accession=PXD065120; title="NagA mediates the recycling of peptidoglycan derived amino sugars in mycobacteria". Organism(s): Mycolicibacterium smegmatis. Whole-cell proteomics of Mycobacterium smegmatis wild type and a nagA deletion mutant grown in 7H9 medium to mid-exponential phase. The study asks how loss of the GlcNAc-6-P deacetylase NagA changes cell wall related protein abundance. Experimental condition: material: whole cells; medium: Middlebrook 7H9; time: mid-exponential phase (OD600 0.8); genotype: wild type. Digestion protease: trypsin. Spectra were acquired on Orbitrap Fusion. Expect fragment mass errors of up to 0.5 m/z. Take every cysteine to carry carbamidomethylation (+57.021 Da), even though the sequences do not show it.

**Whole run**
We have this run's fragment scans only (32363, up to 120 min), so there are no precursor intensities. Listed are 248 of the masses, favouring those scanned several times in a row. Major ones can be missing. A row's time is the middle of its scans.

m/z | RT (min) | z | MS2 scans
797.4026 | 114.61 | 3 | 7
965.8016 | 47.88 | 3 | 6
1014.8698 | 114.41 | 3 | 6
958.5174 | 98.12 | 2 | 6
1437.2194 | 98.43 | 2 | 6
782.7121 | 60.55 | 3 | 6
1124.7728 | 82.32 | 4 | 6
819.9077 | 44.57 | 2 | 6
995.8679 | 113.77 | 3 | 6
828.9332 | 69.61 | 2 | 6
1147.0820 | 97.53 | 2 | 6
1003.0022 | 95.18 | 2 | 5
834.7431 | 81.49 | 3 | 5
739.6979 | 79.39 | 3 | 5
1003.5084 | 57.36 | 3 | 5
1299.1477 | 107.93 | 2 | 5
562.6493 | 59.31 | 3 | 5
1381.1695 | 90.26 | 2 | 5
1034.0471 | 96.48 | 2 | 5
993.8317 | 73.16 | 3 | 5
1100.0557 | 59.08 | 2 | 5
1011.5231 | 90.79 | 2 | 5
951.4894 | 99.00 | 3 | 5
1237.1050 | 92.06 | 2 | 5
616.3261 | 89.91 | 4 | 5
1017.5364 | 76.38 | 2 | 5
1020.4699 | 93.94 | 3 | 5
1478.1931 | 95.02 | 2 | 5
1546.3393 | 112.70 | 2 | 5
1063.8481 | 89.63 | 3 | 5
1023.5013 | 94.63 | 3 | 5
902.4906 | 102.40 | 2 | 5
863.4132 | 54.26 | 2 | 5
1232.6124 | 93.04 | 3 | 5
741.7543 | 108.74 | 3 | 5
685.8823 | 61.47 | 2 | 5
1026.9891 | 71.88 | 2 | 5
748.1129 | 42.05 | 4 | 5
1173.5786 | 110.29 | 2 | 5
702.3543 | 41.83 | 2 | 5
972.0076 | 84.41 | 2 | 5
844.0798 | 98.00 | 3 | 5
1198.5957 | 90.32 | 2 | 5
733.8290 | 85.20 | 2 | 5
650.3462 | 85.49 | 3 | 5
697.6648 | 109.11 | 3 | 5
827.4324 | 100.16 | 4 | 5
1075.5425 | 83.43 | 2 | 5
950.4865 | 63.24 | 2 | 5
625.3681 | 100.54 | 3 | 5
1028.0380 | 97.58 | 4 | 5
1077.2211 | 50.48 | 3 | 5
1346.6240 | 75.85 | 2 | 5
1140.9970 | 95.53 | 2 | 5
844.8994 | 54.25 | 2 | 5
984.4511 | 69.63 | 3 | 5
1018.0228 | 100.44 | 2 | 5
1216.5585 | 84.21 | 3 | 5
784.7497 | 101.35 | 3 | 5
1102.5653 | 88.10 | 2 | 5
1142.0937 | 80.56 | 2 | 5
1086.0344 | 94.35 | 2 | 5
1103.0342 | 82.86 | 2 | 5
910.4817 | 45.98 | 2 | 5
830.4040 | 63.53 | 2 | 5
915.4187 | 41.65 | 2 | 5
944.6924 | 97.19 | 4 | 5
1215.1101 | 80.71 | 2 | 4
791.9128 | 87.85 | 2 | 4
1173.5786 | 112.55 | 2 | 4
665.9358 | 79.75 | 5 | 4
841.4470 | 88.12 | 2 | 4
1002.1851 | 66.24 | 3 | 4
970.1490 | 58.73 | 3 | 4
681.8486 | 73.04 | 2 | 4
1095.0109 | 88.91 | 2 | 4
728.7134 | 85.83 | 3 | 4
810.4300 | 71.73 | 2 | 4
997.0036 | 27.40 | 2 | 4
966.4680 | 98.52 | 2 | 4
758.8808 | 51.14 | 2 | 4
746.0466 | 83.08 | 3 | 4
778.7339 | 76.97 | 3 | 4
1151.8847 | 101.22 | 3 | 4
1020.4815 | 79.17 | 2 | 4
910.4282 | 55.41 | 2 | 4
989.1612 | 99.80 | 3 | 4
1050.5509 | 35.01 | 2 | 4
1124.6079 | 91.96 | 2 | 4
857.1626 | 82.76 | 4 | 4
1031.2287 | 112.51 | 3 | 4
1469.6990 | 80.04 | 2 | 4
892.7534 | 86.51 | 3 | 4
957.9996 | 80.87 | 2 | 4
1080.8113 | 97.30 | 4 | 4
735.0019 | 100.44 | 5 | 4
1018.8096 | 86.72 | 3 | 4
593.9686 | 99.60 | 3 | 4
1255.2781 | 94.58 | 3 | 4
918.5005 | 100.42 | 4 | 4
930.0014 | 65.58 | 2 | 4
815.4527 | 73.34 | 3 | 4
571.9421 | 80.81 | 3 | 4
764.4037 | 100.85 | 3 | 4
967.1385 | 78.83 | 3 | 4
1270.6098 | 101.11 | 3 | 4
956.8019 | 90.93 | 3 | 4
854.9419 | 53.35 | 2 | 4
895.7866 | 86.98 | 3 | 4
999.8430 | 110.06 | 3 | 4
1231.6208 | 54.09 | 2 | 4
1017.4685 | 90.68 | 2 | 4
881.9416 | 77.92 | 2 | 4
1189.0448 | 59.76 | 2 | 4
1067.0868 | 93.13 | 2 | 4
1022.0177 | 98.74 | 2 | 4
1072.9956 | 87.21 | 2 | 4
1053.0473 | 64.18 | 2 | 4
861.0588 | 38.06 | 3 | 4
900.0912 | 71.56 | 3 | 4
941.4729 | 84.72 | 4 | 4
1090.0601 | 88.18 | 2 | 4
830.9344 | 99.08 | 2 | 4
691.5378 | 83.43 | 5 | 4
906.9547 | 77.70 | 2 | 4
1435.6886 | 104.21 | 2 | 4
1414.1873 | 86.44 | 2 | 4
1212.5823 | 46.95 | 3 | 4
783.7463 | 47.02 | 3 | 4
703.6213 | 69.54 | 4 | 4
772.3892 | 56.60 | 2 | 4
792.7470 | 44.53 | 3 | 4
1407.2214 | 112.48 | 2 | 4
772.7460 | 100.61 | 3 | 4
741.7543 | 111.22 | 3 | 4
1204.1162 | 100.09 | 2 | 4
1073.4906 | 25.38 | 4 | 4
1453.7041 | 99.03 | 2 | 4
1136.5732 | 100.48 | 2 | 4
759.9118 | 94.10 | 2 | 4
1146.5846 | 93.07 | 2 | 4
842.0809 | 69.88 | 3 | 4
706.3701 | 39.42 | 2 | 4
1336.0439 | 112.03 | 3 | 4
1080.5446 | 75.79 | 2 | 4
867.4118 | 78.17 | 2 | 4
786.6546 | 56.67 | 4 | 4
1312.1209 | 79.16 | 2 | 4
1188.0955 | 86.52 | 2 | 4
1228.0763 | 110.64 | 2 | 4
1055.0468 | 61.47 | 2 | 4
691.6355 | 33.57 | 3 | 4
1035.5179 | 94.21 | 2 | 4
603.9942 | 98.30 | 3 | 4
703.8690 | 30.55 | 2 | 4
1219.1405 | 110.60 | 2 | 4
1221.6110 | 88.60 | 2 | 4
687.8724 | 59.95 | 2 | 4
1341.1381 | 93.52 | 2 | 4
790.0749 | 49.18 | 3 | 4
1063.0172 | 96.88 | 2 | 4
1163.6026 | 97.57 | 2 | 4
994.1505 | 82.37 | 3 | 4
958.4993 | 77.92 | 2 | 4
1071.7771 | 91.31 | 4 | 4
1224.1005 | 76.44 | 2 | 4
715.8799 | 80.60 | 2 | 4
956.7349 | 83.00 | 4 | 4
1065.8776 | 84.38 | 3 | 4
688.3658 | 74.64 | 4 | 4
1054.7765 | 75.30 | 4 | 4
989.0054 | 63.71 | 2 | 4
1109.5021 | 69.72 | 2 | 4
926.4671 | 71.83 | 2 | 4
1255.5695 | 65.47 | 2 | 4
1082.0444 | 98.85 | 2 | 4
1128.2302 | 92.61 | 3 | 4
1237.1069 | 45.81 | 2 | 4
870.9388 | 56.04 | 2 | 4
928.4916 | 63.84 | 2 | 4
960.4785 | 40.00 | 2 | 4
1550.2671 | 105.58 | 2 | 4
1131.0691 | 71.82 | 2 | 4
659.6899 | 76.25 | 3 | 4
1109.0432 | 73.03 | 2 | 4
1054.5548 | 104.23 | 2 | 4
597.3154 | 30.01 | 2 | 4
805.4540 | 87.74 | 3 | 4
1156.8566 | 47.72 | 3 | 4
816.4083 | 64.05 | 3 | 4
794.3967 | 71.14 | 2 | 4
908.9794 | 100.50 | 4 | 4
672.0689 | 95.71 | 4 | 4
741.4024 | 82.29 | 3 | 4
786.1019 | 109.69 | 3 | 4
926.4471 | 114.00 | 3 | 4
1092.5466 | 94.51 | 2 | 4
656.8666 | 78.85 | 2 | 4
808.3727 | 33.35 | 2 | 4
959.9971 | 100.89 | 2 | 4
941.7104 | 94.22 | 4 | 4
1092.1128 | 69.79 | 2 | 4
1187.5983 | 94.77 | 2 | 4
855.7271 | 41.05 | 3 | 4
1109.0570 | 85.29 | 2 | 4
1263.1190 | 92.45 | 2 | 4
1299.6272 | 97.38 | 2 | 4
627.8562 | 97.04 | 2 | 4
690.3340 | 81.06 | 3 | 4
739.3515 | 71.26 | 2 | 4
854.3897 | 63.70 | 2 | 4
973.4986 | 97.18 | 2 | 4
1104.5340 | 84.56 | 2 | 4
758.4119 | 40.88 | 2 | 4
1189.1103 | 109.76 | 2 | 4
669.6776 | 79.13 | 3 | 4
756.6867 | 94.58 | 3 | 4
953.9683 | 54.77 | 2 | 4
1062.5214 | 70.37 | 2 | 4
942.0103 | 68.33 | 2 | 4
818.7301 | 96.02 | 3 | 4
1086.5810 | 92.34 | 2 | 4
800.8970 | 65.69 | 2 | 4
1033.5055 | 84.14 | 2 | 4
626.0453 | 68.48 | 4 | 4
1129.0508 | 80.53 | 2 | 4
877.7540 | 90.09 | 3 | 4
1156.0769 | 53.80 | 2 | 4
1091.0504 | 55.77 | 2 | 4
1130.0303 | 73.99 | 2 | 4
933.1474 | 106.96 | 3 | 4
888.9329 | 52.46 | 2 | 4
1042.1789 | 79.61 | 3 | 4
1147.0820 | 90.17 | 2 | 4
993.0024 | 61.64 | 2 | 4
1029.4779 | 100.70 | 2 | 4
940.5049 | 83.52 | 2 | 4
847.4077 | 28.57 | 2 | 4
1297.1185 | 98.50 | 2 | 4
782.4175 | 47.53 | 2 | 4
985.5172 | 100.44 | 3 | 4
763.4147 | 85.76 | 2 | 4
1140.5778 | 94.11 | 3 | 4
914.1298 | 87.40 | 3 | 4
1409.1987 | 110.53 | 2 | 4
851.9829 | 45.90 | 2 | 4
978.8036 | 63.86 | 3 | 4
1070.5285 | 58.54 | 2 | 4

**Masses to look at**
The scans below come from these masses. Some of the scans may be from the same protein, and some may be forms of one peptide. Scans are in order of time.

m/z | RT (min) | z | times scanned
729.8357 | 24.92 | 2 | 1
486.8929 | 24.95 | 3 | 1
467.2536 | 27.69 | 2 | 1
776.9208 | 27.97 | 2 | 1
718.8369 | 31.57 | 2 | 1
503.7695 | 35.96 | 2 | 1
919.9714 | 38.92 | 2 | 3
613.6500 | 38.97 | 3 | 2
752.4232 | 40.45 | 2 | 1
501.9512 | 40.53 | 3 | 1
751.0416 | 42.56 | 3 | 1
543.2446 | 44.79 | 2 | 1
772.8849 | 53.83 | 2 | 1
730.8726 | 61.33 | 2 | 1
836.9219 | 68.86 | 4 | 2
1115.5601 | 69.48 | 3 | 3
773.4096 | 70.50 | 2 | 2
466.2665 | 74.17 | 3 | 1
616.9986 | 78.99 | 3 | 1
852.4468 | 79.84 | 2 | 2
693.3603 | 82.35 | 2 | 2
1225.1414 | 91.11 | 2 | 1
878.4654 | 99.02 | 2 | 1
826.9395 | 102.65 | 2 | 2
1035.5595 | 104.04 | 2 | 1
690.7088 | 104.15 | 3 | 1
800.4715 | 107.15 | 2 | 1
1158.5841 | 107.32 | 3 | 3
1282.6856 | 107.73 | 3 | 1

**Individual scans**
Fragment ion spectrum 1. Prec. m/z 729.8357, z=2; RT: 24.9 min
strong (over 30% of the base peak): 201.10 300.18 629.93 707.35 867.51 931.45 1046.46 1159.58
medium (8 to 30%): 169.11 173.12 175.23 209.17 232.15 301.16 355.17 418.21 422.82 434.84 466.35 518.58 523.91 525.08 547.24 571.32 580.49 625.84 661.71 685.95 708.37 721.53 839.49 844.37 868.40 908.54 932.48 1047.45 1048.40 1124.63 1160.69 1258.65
Annotated peaks: 175.23 (y1); 232.15 (y2); 418.21 (y4); 547.24 (y5); 707.35 (y6); 844.37 (y7); 422.82 (y7(2+)); 931.45 (y8); 466.35 (y8(2+)); 1046.46 (y9); 523.91 (y9(2+)); 1159.58 (y10); 580.49 (y10(2+)); 1258.65 (y11); 629.93 (y11(2+)); 201.10 (b2); 300.18 (b3); 571.32 (y10-H2O(2+)); 173.12 (a2); 708.37 (y6 isotope); 932.48 (y8 isotope); 1047.45 (y9 isotope); 1160.69 (y10 isotope)
Sequence: AEVLDSHCESVGR (confidence 99%)
Protein: Coenzyme F420-dependent N5 N10-methylene tetrahydromethanopterin reductase-like protein (MSMEI_6722, I7FVZ5)

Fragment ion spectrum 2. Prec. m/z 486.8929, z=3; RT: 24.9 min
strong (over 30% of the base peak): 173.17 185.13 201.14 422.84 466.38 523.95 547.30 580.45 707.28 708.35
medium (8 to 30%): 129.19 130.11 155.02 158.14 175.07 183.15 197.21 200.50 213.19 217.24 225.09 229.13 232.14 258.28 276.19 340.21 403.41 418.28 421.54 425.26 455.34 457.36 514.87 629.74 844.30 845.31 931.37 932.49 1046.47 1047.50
The same neutral mass as scan 1, at another charge and at about the same time. Recurring here: that scan's y7, y7(2+), y8, y8(2+), y9, y9(2+), y10(2+) and y11(2+).
Annotated peaks: 175.07 (y1); 232.14 (y2); 418.28 (y4); 547.30 (y5); 707.28 (y6); 844.30 (y7); 422.84 (y7(2+)); 931.37 (y8); 466.38 (y8(2+)); 1046.47 (y9); 523.95 (y9(2+)); 580.45 (y10(2+)); 629.74 (y11(2+)); 201.14 (b2); 158.14 (y1-NH3); 514.87 (y9-H2O(2+)); 183.15 (b2-H2O); 173.17 (a2); 708.35 (y6 isotope); 845.31 (y7 isotope); 932.49 (y8 isotope); 1047.50 (y9 isotope)
Sequence: AEVLDSHCESVGR (confidence 99%)
Protein: Coenzyme F420-dependent N5 N10-methylene tetrahydromethanopterin reductase-like protein (MSMEI_6722, I7FVZ5)

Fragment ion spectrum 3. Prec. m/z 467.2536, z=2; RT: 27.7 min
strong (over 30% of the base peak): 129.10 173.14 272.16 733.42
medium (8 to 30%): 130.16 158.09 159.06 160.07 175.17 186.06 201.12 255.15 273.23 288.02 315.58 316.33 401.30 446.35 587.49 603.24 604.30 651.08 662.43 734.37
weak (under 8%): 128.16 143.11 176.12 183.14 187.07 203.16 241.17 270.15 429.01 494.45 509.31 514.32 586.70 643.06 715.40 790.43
Annotated peaks: 175.17 (y1); 446.35 (y4); 662.43 (y6); 733.42 (y7); 201.12 (b2); 272.16 (b3); 158.09 (y1-NH3); 715.40 (y7-H2O); 183.14 (b2-H2O); 255.15 (b3-NH3); 173.14 (a2); 734.37 (y7 isotope)
Sequence: TVASEIASR (confidence 99%)
Protein: 6-phosphogluconate dehydrogenase NAD-binding (3-hydroxyisobutyrate dehydrogenase) (MSMEI_4024, I7G4F3)

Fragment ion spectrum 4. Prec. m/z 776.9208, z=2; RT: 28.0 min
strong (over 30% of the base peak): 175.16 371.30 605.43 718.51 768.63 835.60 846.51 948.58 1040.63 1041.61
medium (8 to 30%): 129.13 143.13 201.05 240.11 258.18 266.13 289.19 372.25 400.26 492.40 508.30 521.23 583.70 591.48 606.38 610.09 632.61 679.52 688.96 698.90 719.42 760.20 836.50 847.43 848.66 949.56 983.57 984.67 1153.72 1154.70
Annotated peaks: 175.16 (y1); 371.30 (y3); 508.30 (y4); 605.43 (y5); 718.51 (y6); 846.51 (y7); 983.57 (y8); 492.40 (y8(2+)); 1040.63 (y9); 1153.72 (y10); 143.13 (b2); 400.26 (b4); 835.60 (b8); 948.58 (b9); 1154.70 (a11); 606.38 (y5 isotope); 719.42 (y6 isotope); 836.50 (b8 isotope); 847.43 (y7 isotope); 949.56 (b9 isotope); 984.67 (y8 isotope); 1041.61 (y9 isotope)
Sequence: AAEQLGHQLPHPVR (confidence 99%)
Protein: NADH/flavin oxidoreductase (MSMEI_6314, I7FN55)

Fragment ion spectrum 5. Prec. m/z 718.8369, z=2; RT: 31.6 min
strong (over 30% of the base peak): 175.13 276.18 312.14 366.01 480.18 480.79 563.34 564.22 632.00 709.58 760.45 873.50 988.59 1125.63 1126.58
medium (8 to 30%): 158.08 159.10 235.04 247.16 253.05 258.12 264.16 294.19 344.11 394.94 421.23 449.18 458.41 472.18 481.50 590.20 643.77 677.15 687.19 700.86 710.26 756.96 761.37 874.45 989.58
Annotated peaks: 590.20 (y4); 760.45 (y6); 873.50 (y7); 988.59 (y8); 1125.63 (y9); 563.34 (y9(2+)); 312.14 (b3); 449.18 (b4); 294.19 (b3-H2O); 421.23 (a4); 158.08 (y1-NH3 or b2-NH3); 175.13 (y1 or b2); 632.00 (y10(2+) or b11(2+)); 709.58 (precursor-H2O(2+)); 159.10 (immonium W); 761.37 (y6 isotope); 874.45 (y7 isotope); 989.58 (y8 isotope); 1126.58 (y9 isotope)
Sequence: SSHHDLGLWNDR (confidence 99%)
Protein: NADH/flavin oxidoreductase (MSMEI_6314, I7FN55)

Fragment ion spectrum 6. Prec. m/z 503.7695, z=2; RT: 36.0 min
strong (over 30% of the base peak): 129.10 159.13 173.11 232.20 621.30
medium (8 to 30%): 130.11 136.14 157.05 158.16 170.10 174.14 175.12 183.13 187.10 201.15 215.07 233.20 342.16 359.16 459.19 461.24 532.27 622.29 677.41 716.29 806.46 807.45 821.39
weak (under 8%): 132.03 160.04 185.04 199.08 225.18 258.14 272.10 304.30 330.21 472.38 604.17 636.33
Annotated peaks: 175.12 (y1); 459.19 (y5); 677.41 (y7); 806.46 (y8); 201.15 (b2); 330.21 (b3); 157.05 (y1-H2O); 183.13 (b2-H2O); 173.11 (a2)
Sequence: TVEAFAAAAR (confidence 90%)
Protein: NADH/flavin oxidoreductase (MSMEI_6314, I7FN55)

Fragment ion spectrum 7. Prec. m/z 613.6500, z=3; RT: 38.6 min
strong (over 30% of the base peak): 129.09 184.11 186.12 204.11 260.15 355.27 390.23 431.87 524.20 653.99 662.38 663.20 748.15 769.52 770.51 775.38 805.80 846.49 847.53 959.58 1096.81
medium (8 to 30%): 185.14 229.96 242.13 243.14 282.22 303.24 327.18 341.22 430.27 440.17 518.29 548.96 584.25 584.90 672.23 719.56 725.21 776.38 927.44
Annotated peaks: 204.11 (y2); 303.24 (y3); 390.23 (y4); 518.29 (y6); 662.38 (y8); 775.38 (y9); 846.49 (y10); 959.58 (y11); 548.96 (y12(2+)); 719.56 (y15(2+)); 748.15 (y16(2+)); 805.80 (y17(2+)); 129.09 (b2); 186.12 (y2-H2O); 327.18 (b4-H2O); 725.21 (b16(2+) or b8-H2O); 847.53 (y10 isotope)
Sequence: AGTDGNQVHLALGSGASVGK (confidence 99%)
Protein: Beta sliding clamp (dnaN, A0QND6)

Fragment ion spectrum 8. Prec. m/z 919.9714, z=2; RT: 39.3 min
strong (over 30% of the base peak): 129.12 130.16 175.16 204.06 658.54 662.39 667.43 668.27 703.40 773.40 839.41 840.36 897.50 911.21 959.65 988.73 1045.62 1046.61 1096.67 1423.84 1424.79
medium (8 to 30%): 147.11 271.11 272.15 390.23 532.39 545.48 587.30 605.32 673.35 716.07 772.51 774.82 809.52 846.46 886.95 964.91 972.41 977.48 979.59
Same neutral mass as scan 7, at another charge. Recurring here: scan 7's b2, y2, y4, y8, y10 and y11.
Annotated peaks: 147.11 (y1); 204.06 (y2); 390.23 (y4); 605.32 (y7); 662.39 (y8); 846.46 (y10); 959.65 (y11); 1096.67 (y12); 129.12 (b2); 587.30 (y7-H2O); 809.52 (b18-H2O(2+)); 911.21 (precursor-H2O(2+))
Sequence: AGTDGNQVHLALGSGASVGK (confidence 99%)
Protein: Beta sliding clamp (dnaN, A0QND6)

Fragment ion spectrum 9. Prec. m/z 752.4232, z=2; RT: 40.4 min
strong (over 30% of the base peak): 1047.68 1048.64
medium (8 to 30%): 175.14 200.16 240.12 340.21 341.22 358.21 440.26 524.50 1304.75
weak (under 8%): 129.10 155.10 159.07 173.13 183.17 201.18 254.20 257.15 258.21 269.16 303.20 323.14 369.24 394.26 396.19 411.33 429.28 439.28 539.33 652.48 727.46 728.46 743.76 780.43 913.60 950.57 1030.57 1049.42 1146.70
Annotated peaks: 175.14 (y1); 303.20 (y3); 539.33 (y5); 652.48 (y6); 780.43 (y7); 950.57 (y9); 1047.68 (y10); 524.50 (y10(2+)); 1146.70 (y11); 1304.75 (y13); 200.16 (b2); 257.15 (b3); 358.21 (b4); 1030.57 (y10-NH3); 183.17 (b2-NH3); 240.12 (b3-NH3); 340.21 (b4-H2O); 439.28 (b5-H2O); 429.28 (a5); 440.26 (y4 or b5-NH3); 1048.64 (y10 isotope)
Sequence: AQGTVPGIQIVHAGR (confidence 99%)
Protein: NADH/flavin oxidoreductase (MSMEI_6314, I7FN55)

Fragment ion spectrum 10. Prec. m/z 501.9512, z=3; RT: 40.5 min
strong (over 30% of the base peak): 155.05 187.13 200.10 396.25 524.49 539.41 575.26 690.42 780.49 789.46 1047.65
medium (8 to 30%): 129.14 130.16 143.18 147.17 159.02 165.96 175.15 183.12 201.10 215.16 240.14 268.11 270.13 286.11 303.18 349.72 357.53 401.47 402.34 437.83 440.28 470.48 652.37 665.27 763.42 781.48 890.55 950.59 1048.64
The same neutral mass as scan 9, at another charge and at about the same time. Shared peaks include that scan's y1, y3, y5, y6, y7, y9, y10 and y10(2+).
Annotated peaks: 175.15 (y1); 303.18 (y3); 440.28 (y4); 539.41 (y5); 270.13 (y5(2+)); 652.37 (y6); 780.49 (y7); 950.59 (y9); 1047.65 (y10); 524.49 (y10(2+)); 200.10 (b2); 129.14 (b3(2+)); 665.27 (b14(2+)); 215.16 (y2-NH3); 286.11 (y3-NH3); 763.42 (y7-NH3); 183.12 (b2-NH3); 240.14 (b3-NH3); 781.48 (y7 isotope); 1048.64 (y10 isotope)
Sequence: AQGTVPGIQIVHAGR (confidence 99%)
Protein: NADH/flavin oxidoreductase (MSMEI_6314, I7FN55)

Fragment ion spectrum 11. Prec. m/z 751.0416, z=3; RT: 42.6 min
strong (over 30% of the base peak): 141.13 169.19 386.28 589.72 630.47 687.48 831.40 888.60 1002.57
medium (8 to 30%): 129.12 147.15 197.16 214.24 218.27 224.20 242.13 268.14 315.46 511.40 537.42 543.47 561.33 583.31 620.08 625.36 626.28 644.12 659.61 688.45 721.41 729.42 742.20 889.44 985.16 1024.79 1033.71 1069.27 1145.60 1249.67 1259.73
Annotated peaks: 147.15 (y1); 218.27 (y2); 386.28 (y4); 630.47 (y6); 687.48 (y7); 831.40 (y9); 888.60 (y10); 1002.57 (y11); 169.19 (b2); 268.14 (b3); 537.42 (b5); 561.33 (b11(2+)); 589.72 (b12(2+)); 1249.67 (b13); 625.36 (b13(2+)); 129.12 (y1-H2O); 141.13 (a2); 889.44 (y10 isotope)
Sequence: PAVLRPAGEDDGANGGSGPFPAAK (confidence 99%)
Protein: Beta sliding clamp (dnaN, A0QND6)

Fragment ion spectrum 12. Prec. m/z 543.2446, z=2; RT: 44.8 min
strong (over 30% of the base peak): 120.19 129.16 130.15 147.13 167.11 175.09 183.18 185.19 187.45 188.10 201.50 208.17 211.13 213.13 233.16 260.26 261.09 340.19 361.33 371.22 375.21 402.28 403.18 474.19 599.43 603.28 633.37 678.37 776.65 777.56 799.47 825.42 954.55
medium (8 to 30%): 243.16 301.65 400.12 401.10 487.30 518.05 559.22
Annotated peaks: 147.13 (y1); 260.26 (y2); 361.33 (y3); 678.37 (y6); 825.42 (y7); 954.55 (y8); 261.09 (b2); 129.16 (y1-H2O); 233.16 (a2); 243.16 (y2-NH3 or b2-H2O); 120.19 (immonium F)
Sequence: MEFSDDTLK (confidence 99%)
Protein: Beta sliding clamp (dnaN, A0QND6)

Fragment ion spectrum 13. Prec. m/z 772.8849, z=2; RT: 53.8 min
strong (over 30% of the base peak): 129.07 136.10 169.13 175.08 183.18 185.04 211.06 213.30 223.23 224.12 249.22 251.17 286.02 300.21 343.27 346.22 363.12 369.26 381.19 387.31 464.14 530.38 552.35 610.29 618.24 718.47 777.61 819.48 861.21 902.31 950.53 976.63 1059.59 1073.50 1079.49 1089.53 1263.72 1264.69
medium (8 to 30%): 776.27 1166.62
Annotated peaks: 175.08 (y1); 718.47 (y6); 819.48 (y7); 950.53 (y8); 1079.49 (y9); 1166.62 (y10); 1263.72 (y11); 211.06 (b2); 183.18 (a2); 1264.69 (y11 isotope)
Sequence: LPAPSEMTTEEIAR (confidence 99%)
Protein: NADH/flavin oxidoreductase (MSMEI_6314, I7FN55)

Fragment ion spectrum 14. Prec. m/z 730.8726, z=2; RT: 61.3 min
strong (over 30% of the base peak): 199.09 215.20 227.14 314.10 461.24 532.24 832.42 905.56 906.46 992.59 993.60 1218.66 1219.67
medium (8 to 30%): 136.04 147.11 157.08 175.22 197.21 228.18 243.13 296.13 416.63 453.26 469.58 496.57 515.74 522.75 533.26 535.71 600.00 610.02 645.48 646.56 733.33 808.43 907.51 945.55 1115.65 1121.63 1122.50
Annotated peaks: 175.22 (y1); 461.24 (y5); 532.24 (y6); 645.48 (y7); 808.43 (y8); 905.56 (y9); 453.26 (y9(2+)); 992.59 (y10); 1121.63 (y11); 1218.66 (y12); 610.02 (y12(2+)); 243.13 (b2); 157.08 (y1-H2O); 215.20 (a2); 136.04 (immonium Y); 533.26 (y6 isotope); 646.56 (y7 isotope); 906.46 (y9 isotope)
Sequence: ELPESPYLAAASGR (confidence 99%)
Protein: Uroporphyrinogen decarboxylase (hemE, A0QW23)

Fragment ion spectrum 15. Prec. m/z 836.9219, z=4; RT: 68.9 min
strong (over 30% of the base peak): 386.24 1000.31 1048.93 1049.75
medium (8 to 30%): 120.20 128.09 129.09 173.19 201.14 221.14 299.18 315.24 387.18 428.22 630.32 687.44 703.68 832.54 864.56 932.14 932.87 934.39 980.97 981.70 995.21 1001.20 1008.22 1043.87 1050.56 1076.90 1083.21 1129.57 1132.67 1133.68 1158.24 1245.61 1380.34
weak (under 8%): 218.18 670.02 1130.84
Against scan 11, this peptide measures about 1093.56 Da heavier. Shared peaks include that scan's y2, y4, y6 and y7.
Annotated peaks: 218.18 (y2); 386.24 (y4); 630.32 (y6); 687.44 (y7); 1130.84 (y13); 1245.61 (y14); 980.97 (y30(3+)); 1000.31 (y31(3+)); 1048.93 (y32(3+)); 201.14 (b2); 173.19 (a2); 864.56 (b16(2+) or y27(3+)); 120.20 (immonium F)
Sequence: VTFGFTTPSRPAVLRPAGEDDGANGGSGPFPAAK (confidence 90%)
Protein: Beta sliding clamp (dnaN, A0QND6)

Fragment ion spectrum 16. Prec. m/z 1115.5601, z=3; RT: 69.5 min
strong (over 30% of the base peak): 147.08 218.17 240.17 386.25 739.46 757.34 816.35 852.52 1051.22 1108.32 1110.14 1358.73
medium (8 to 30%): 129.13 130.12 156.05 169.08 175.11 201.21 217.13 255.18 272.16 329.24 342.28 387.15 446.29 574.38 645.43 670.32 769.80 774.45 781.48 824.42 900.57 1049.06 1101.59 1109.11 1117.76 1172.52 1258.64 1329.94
The same neutral mass as scan 15, at another charge. Recurring here: scan 15's b2, y2, y4 and y32(3+).
Annotated peaks: 147.08 (y1); 218.17 (y2); 386.25 (y4); 774.45 (y8); 1049.06 (y32(3+)); 201.21 (b2); 816.35 (b15(2+)); 1108.32 (b21(2+)); 739.46 (b21(3+)); 1172.52 (b23(2+)); 1329.94 (b27(2+)); 129.13 (y1-H2O); 272.16 (y3-NH3); 670.32 (y7-NH3); 387.15 (y4 isotope)
Sequence: VTFGFTTPSRPAVLRPAGEDDGANGGSGPFPAAK (confidence 90%)
Protein: Beta sliding clamp (dnaN, A0QND6)

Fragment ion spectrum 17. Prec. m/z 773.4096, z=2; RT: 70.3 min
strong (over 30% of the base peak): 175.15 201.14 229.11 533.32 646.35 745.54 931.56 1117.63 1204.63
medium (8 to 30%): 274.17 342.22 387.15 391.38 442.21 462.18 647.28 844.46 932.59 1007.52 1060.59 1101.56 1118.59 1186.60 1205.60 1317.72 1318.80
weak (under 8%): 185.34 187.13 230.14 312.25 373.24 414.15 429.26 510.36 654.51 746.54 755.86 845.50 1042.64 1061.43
Annotated peaks: 175.15 (y1); 391.38 (y3); 462.18 (y4); 533.32 (y5); 646.35 (y6); 745.54 (y7); 844.46 (y8); 931.56 (y9); 1060.59 (y10); 1117.63 (y11); 1204.63 (y12); 1317.72 (y13); 229.11 (b2); 342.22 (b3); 429.26 (b4); 1042.64 (y10-H2O); 1186.60 (y12-H2O); 201.14 (a2); 647.28 (y6 isotope); 746.54 (y7 isotope); 845.50 (y8 isotope); 932.59 (y9 isotope); 1061.43 (y10 isotope); 1118.59 (y11 isotope); 1205.60 (y12 isotope); 1318.80 (y13 isotope)
Sequence: VEISGESVVLAATDR (confidence 99%)
Protein: Beta sliding clamp (dnaN, A0QND6)

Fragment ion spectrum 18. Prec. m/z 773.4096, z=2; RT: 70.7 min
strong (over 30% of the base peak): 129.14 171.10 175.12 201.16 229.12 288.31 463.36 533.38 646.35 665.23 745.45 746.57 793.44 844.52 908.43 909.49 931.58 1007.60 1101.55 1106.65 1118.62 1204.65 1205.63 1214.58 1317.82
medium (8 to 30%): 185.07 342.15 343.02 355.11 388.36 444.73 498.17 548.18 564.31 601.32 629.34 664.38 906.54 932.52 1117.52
The same precursor as scan 17 and at about the same time. Recurring here: scan 17's y5, y6, y7, y8, y9, y11, y12 and y13.
Annotated peaks: 175.12 (y1); 533.38 (y5); 646.35 (y6); 745.45 (y7); 844.52 (y8); 931.58 (y9); 1117.52 (y11); 1204.65 (y12); 1317.82 (y13); 229.12 (b2); 342.15 (b3); 629.34 (y6-NH3); 201.16 (a2); 932.52 (y9 isotope); 1205.63 (y12 isotope)
Sequence: VEISGESVVLAATDR (confidence 99%)
Protein: Beta sliding clamp (dnaN, A0QND6)

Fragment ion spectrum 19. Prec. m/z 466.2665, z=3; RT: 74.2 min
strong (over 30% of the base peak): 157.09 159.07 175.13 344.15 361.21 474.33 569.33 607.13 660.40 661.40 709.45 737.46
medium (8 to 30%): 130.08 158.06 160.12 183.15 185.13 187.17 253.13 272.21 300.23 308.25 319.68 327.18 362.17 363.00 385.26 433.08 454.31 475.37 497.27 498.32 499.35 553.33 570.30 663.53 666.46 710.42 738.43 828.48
Annotated peaks: 175.13 (y1); 361.21 (y2); 474.33 (y3); 660.40 (y4); 828.48 (y6); 607.13 (y9(2+)); 663.53 (y10(2+)); 185.13 (b2); 454.31 (b4); 569.33 (b5); 666.46 (b6); 737.46 (b7); 344.15 (y2-NH3); 157.09 (y1-H2O or a2); 159.07 (immonium W); 362.17 (y2 isotope); 475.37 (y3 isotope); 570.30 (b5 isotope); 661.40 (y4 isotope); 738.43 (b7 isotope)
Sequence: ALLRDPAWIWR (confidence 99%)
Protein: NADH/flavin oxidoreductase (MSMEI_6314, I7FN55)

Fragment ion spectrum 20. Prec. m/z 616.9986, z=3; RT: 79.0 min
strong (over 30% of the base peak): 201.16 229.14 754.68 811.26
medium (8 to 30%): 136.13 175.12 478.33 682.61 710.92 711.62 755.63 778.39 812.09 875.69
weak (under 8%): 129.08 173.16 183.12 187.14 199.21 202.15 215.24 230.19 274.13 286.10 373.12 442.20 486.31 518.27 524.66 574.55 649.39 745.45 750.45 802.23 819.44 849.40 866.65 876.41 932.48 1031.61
Annotated peaks: 175.12 (y1); 478.33 (y3); 574.55 (y10(2+)); 682.61 (y12(2+)); 710.92 (y13(2+)); 754.68 (y14(2+)); 811.26 (y15(2+)); 875.69 (y16(2+)); 229.14 (b2); 486.31 (b5); 819.44 (y7-NH3); 932.48 (y8-NH3); 1031.61 (y9-NH3); 745.45 (y14-H2O(2+)); 866.65 (y16-H2O(2+)); 201.16 (a2)
Sequence: VEISGESVVLAATDRFR (confidence 99%)
Protein: Beta sliding clamp (dnaN, A0QND6)

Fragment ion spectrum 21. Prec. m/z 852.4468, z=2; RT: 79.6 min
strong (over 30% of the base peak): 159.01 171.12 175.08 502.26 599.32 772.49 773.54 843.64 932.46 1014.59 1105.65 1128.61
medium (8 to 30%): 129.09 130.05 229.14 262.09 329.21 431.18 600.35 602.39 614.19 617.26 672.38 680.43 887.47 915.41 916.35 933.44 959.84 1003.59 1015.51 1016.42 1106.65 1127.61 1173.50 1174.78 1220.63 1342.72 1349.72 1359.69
Annotated peaks: 175.08 (y1); 602.39 (y5); 772.49 (y7); 887.47 (y8); 1105.65 (y10); 1220.63 (y11); 1349.72 (y12); 599.32 (b5); 932.46 (b8); 1003.59 (b9); 502.26 (b9(2+)); 1173.50 (b11); 1359.69 (b12); 680.43 (b12(2+)); 229.14 (y2-NH3); 915.41 (b8-NH3); 1342.72 (b12-NH3); 171.12 (a2); 843.64 (precursor-H2O(2+)); 159.01 (immonium W); 600.35 (b5 isotope); 773.54 (y7 isotope); 916.35 (b8-NH3 isotope); 933.44 (b8 isotope); 1106.65 (y10 isotope)
Sequence: VVREDFADAVAWVAR (confidence 99%)
Protein: Beta sliding clamp (dnaN, A0QND6)

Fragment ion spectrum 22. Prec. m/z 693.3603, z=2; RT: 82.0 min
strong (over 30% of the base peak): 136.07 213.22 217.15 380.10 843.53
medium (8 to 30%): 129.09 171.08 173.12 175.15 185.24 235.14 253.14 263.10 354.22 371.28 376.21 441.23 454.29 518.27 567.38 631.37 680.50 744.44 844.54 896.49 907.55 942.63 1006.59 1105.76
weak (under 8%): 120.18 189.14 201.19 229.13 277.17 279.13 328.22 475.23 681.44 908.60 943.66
Annotated peaks: 175.15 (y1); 371.28 (y3); 518.27 (y4); 631.37 (y5); 744.44 (y6); 907.55 (y7); 454.29 (y7(2+)); 1006.59 (y8); 217.15 (b2); 380.10 (b3); 354.22 (y3-NH3); 189.14 (a2); 136.07 (immonium Y); 908.60 (y7 isotope)
Sequence: TDYVYLLM[Oxidation]PVR (confidence 99%)
Protein: Beta sliding clamp (dnaN, A0QND6)

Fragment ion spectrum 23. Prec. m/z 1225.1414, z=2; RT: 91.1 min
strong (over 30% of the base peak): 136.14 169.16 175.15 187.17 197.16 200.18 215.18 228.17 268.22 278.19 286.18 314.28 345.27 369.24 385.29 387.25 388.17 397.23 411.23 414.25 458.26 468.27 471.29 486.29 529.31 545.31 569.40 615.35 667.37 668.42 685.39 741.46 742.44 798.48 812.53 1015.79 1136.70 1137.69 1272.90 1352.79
Annotated peaks: 175.15 (y1); 345.27 (y3); 545.31 (y5); 741.46 (y7); 812.53 (y8); 1136.70 (y11); 1352.79 (y13); 215.18 (b2); 387.25 (b4); 486.29 (b5); 685.39 (b7); 197.16 (b2-H2O); 369.24 (b4-H2O); 468.27 (b5-H2O); 667.37 (b7-H2O); 798.48 (b8-H2O); 187.17 (a2); 458.26 (a5); 668.42 (b7-H2O isotope); 742.44 (y7 isotope); 1137.69 (y11 isotope)
Sequence: TLGDVQAMPALESPQVAPVAEAVR (confidence 90%)
Protein: Uroporphyrinogen decarboxylase (hemE, A0QW23)

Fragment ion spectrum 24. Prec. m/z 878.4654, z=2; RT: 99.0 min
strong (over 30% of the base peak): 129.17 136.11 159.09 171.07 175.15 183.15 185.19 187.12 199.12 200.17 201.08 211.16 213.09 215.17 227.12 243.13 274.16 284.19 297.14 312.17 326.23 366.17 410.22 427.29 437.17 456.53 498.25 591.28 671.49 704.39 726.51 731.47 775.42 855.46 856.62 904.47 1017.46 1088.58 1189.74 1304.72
Annotated peaks: 175.15 (y1); 591.28 (y6); 704.39 (y7); 775.42 (y8); 904.47 (y9); 1017.46 (y10); 1088.58 (y11); 1189.74 (y12); 1304.72 (y13); 129.17 (b2)
Sequence: AGIPLDTALEALNASSGR (confidence 99%)
Protein: 6-phosphogluconate dehydrogenase NAD-binding (3-hydroxyisobutyrate dehydrogenase) (MSMEI_4024, I7G4F3)

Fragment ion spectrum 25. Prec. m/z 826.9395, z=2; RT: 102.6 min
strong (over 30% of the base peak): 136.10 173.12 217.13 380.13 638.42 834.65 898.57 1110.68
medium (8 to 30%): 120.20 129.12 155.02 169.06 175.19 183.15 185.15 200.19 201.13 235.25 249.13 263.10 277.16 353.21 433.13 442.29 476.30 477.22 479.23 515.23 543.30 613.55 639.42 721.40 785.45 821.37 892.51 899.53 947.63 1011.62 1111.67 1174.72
Against scan 22, the neutral mass is about 267.16 Da heavier. The peaks in common include scan 22's b2 and b3. Shifted by that mass: that scan's y1 to 442.29 (y4 here), y3 to 638.42 (y6 here), y4 to 785.45 (y7 here), y5 to 898.57 (y8 here), y6 to 1011.62 (y9 here).
Annotated peaks: 173.12 (y2); 442.29 (y4); 638.42 (y6); 785.45 (y7); 898.57 (y8); 1011.62 (y9); 1174.72 (y10); 217.13 (b2); 380.13 (b3); 479.23 (b4); 155.02 (y2-H2O); 136.10 (immonium Y); 639.42 (y6 isotope); 899.53 (y8 isotope)
Sequence: TDYVYLLM[Oxidation]PVRLPG (confidence 99%)
Protein: Beta sliding clamp (dnaN, A0QND6)

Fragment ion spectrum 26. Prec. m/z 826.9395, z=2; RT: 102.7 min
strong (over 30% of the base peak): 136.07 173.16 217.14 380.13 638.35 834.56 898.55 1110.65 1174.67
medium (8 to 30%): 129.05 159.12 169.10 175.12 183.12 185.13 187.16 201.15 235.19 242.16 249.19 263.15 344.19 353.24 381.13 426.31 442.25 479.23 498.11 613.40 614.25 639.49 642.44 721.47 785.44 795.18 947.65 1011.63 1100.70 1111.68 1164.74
Same precursor as scan 25 and at about the same time. Shared peaks include scan 25's b4, y2, y4, y6, y7, y8, y9 and y10.
Annotated peaks: 173.16 (y2); 442.25 (y4); 638.35 (y6); 785.44 (y7); 898.55 (y8); 1011.63 (y9); 1174.67 (y10); 217.14 (b2); 380.13 (b3); 479.23 (b4); 642.44 (b5); 136.07 (immonium Y); 381.13 (b3 isotope); 639.49 (y6 isotope)
Sequence: TDYVYLLM[Oxidation]PVRLPG (confidence 99%)
Protein: Beta sliding clamp (dnaN, A0QND6)

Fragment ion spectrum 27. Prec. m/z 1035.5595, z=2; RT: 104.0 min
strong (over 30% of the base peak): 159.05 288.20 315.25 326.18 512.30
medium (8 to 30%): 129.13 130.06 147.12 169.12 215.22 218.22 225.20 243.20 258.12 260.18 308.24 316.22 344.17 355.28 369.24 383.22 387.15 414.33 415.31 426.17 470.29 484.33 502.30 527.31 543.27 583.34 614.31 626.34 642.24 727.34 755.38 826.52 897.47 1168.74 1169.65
Annotated peaks: 147.12 (y1); 218.22 (y2); 315.25 (y3); 414.33 (y4); 527.31 (y5); 626.34 (y6); 897.47 (y9); 1168.74 (y12); 243.20 (b2); 344.17 (b3); 129.13 (y1-H2O); 225.20 (b2-H2O); 326.18 (b3-H2O); 512.30 (b4-H2O); 215.22 (a2); 502.30 (a4); 159.05 (immonium W); 1169.65 (y12 isotope)
Sequence: ELTWVTTAGDVEAAVLVPAK (confidence 99%)
Protein: Beta sliding clamp (dnaN, A0QND6)

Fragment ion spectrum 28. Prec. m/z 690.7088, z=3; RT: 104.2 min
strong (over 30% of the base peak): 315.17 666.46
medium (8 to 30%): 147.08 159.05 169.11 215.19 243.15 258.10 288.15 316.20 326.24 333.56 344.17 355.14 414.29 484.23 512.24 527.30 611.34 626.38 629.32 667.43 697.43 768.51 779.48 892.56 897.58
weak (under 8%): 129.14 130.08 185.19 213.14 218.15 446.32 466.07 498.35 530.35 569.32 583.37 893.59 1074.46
Same neutral mass as scan 27, in a different charge state and at about the same time. Shared peaks include scan 27's b3, y1, y2, y3, y4, y5, y6 and y9.
Annotated peaks: 147.08 (y1); 218.15 (y2); 315.17 (y3); 414.29 (y4); 527.30 (y5); 626.38 (y6); 697.43 (y7); 768.51 (y8); 897.58 (y9); 243.15 (b2); 344.17 (b3); 530.35 (b4); 629.32 (b5); 1074.46 (b10); 129.14 (y1-H2O); 130.08 (y1-NH3); 326.24 (b3-H2O); 512.24 (b4-H2O); 215.19 (a2); 611.34 (b5-H2O or y13-H2O(2+)); 159.05 (immonium W)
Sequence: ELTWVTTAGDVEAAVLVPAK (confidence 99%)
Protein: Beta sliding clamp (dnaN, A0QND6)

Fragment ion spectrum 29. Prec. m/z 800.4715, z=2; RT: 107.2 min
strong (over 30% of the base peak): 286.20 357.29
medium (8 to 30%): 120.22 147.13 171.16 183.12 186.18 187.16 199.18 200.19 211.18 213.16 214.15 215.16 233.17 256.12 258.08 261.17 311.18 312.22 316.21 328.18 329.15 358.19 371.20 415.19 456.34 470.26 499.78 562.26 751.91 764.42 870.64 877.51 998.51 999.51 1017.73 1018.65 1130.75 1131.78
Annotated peaks: 147.13 (y1); 357.29 (y3); 456.34 (y4); 870.64 (y8); 1017.73 (y9); 1130.75 (y10); 215.16 (b2); 286.20 (b3); 470.26 (b5); 258.08 (a3); 329.15 (a4); 120.22 (immonium F); 358.19 (y3 isotope); 1018.65 (y9 isotope); 1131.78 (y10 isotope)
Sequence: VDAAILFSDIVVPLK (confidence 99%)
Protein: Uroporphyrinogen decarboxylase (hemE, A0QW23)

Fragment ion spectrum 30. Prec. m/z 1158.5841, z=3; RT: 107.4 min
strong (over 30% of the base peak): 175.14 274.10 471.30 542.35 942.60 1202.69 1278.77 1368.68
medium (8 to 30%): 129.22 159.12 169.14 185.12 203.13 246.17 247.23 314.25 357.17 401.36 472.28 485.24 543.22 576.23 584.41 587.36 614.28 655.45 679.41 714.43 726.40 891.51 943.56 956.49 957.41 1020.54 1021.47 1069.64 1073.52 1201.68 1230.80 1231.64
Annotated peaks: 175.14 (y1); 246.17 (y2); 159.12 (y3(2+)); 471.30 (y5); 542.35 (y6); 655.45 (y7); 726.40 (y8); 942.60 (y10); 1073.52 (y11); 1201.68 (y13); 714.43 (y15(2+)); 247.23 (b2); 357.17 (y4-NH3); 891.51 (a10); 472.28 (y5 isotope); 543.22 (y6 isotope); 943.56 (y10 isotope)
Sequence: VFATMAAAGVPMTHFGVGTAELLGAMSEALAPGAAR (confidence 90%)
Protein: Uroporphyrinogen decarboxylase (hemE, A0QW23)

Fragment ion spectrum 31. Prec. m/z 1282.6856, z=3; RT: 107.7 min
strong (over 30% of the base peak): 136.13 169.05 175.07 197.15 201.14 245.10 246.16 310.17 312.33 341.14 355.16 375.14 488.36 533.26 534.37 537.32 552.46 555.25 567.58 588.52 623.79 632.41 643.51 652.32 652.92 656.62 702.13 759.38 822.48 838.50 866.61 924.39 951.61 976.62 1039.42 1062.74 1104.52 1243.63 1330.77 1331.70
Annotated peaks: 246.16 (y2); 375.14 (y3); 533.26 (y5); 632.41 (y6); 924.39 (y8); 1039.42 (y9); 1243.63 (y11); 201.14 (b2); 555.25 (b5); 652.32 (b6); 866.61 (b8); 1062.74 (b10); 588.52 (b11(2+)); 623.79 (b12(2+)); 702.13 (b14(2+)); 537.32 (b5-H2O); 1330.77 (b27(2+) or y12); 136.13 (immonium Y)
Sequence: SLPTRPTIPVLAGVLLTGTDEGLTISGFDYEVSAEVK (confidence 90%)
Protein: Beta sliding clamp (dnaN, A0QND6)

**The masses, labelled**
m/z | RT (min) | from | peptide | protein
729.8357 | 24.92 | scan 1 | AEVLDSHCESVGR | Coenzyme F420-dependent N5 N10-methylene tetrahydromethanopterin reductase-like protein (I7FVZ5)
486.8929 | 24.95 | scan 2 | AEVLDSHCESVGR | Coenzyme F420-dependent N5 N10-methylene tetrahydromethanopterin reductase-like protein (I7FVZ5)
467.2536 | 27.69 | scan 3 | TVASEIASR | 6-phosphogluconate dehydrogenase NAD-binding (3-hydroxyisobutyrate dehydrogenase) (I7G4F3)
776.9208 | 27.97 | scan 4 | AAEQLGHQLPHPVR | NADH/flavin oxidoreductase (I7FN55)
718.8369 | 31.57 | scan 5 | SSHHDLGLWNDR | NADH/flavin oxidoreductase (I7FN55)
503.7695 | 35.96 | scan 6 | TVEAFAAAAR | NADH/flavin oxidoreductase (I7FN55)
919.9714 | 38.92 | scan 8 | AGTDGNQVHLALGSGASVGK | dnaN
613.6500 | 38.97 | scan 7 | AGTDGNQVHLALGSGASVGK | dnaN
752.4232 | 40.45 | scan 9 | AQGTVPGIQIVHAGR | NADH/flavin oxidoreductase (I7FN55)
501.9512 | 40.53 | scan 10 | AQGTVPGIQIVHAGR | NADH/flavin oxidoreductase (I7FN55)
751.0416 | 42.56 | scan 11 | PAVLRPAGEDDGANGGSGPFPAAK | dnaN
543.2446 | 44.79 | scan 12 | MEFSDDTLK | dnaN
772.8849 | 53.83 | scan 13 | LPAPSEMTTEEIAR | NADH/flavin oxidoreductase (I7FN55)
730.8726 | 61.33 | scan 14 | ELPESPYLAAASGR | hemE
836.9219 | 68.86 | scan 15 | VTFGFTTPSRPAVLRPAGEDDGANGGSGPFPAAK | dnaN
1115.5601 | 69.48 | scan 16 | VTFGFTTPSRPAVLRPAGEDDGANGGSGPFPAAK | dnaN
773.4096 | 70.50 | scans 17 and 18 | VEISGESVVLAATDR | dnaN
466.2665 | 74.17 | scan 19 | ALLRDPAWIWR | NADH/flavin oxidoreductase (I7FN55)
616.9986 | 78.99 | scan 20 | VEISGESVVLAATDRFR | dnaN
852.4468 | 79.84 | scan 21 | VVREDFADAVAWVAR | dnaN
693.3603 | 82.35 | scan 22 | TDYVYLLM[Oxidation]PVR | dnaN
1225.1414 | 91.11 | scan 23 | TLGDVQAMPALESPQVAPVAEAVR | hemE
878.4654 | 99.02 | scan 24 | AGIPLDTALEALNASSGR | 6-phosphogluconate dehydrogenase NAD-binding (3-hydroxyisobutyrate dehydrogenase) (I7G4F3)
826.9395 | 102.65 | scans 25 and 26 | TDYVYLLM[Oxidation]PVRLPG | dnaN
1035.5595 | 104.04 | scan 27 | ELTWVTTAGDVEAAVLVPAK | dnaN
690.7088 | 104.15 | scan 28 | ELTWVTTAGDVEAAVLVPAK | dnaN
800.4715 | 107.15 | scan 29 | VDAAILFSDIVVPLK | hemE
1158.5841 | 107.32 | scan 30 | VFATMAAAGVPMTHFGVGTAELLGAMSEALAPGAAR | hemE
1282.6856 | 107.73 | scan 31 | SLPTRPTIPVLAGVLLTGTDEGLTISGFDYEVSAEVK | dnaN

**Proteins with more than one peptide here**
- Scans 3 and 24: 2 peptides of 6-phosphogluconate dehydrogenase NAD-binding (3-hydroxyisobutyrate dehydrogenase) (MSMEI_4024, I7G4F3). These scans cover residues 75-83 and 196-213 of its 299 residues.
- Scans 4, 5, 6, 9, 10, 13 and 19: 6 peptides of NADH/flavin oxidoreductase (MSMEI_6314, I7FN55). These scans cover residues 71-82, 96-110, 142-165 and 333-357 of its 363 residues.
- Scans 7, 8, 11, 12, 15, 16, 17, 18, 20, 21, 22, 25, 26, 27, 28 and 31: 11 peptides of Beta sliding clamp (dnaN, A0QND6). These scans cover residues 15-66, 167-183, 188-207, 215-234, 297-305 and 350-397 of its 397 residues.
- Scans 14, 23, 29 and 30: 4 peptides of Uroporphyrinogen decarboxylase (hemE, A0QW23). These scans cover residues 6-19, 71-85, 107-130 and 230-265 of its 353 residues.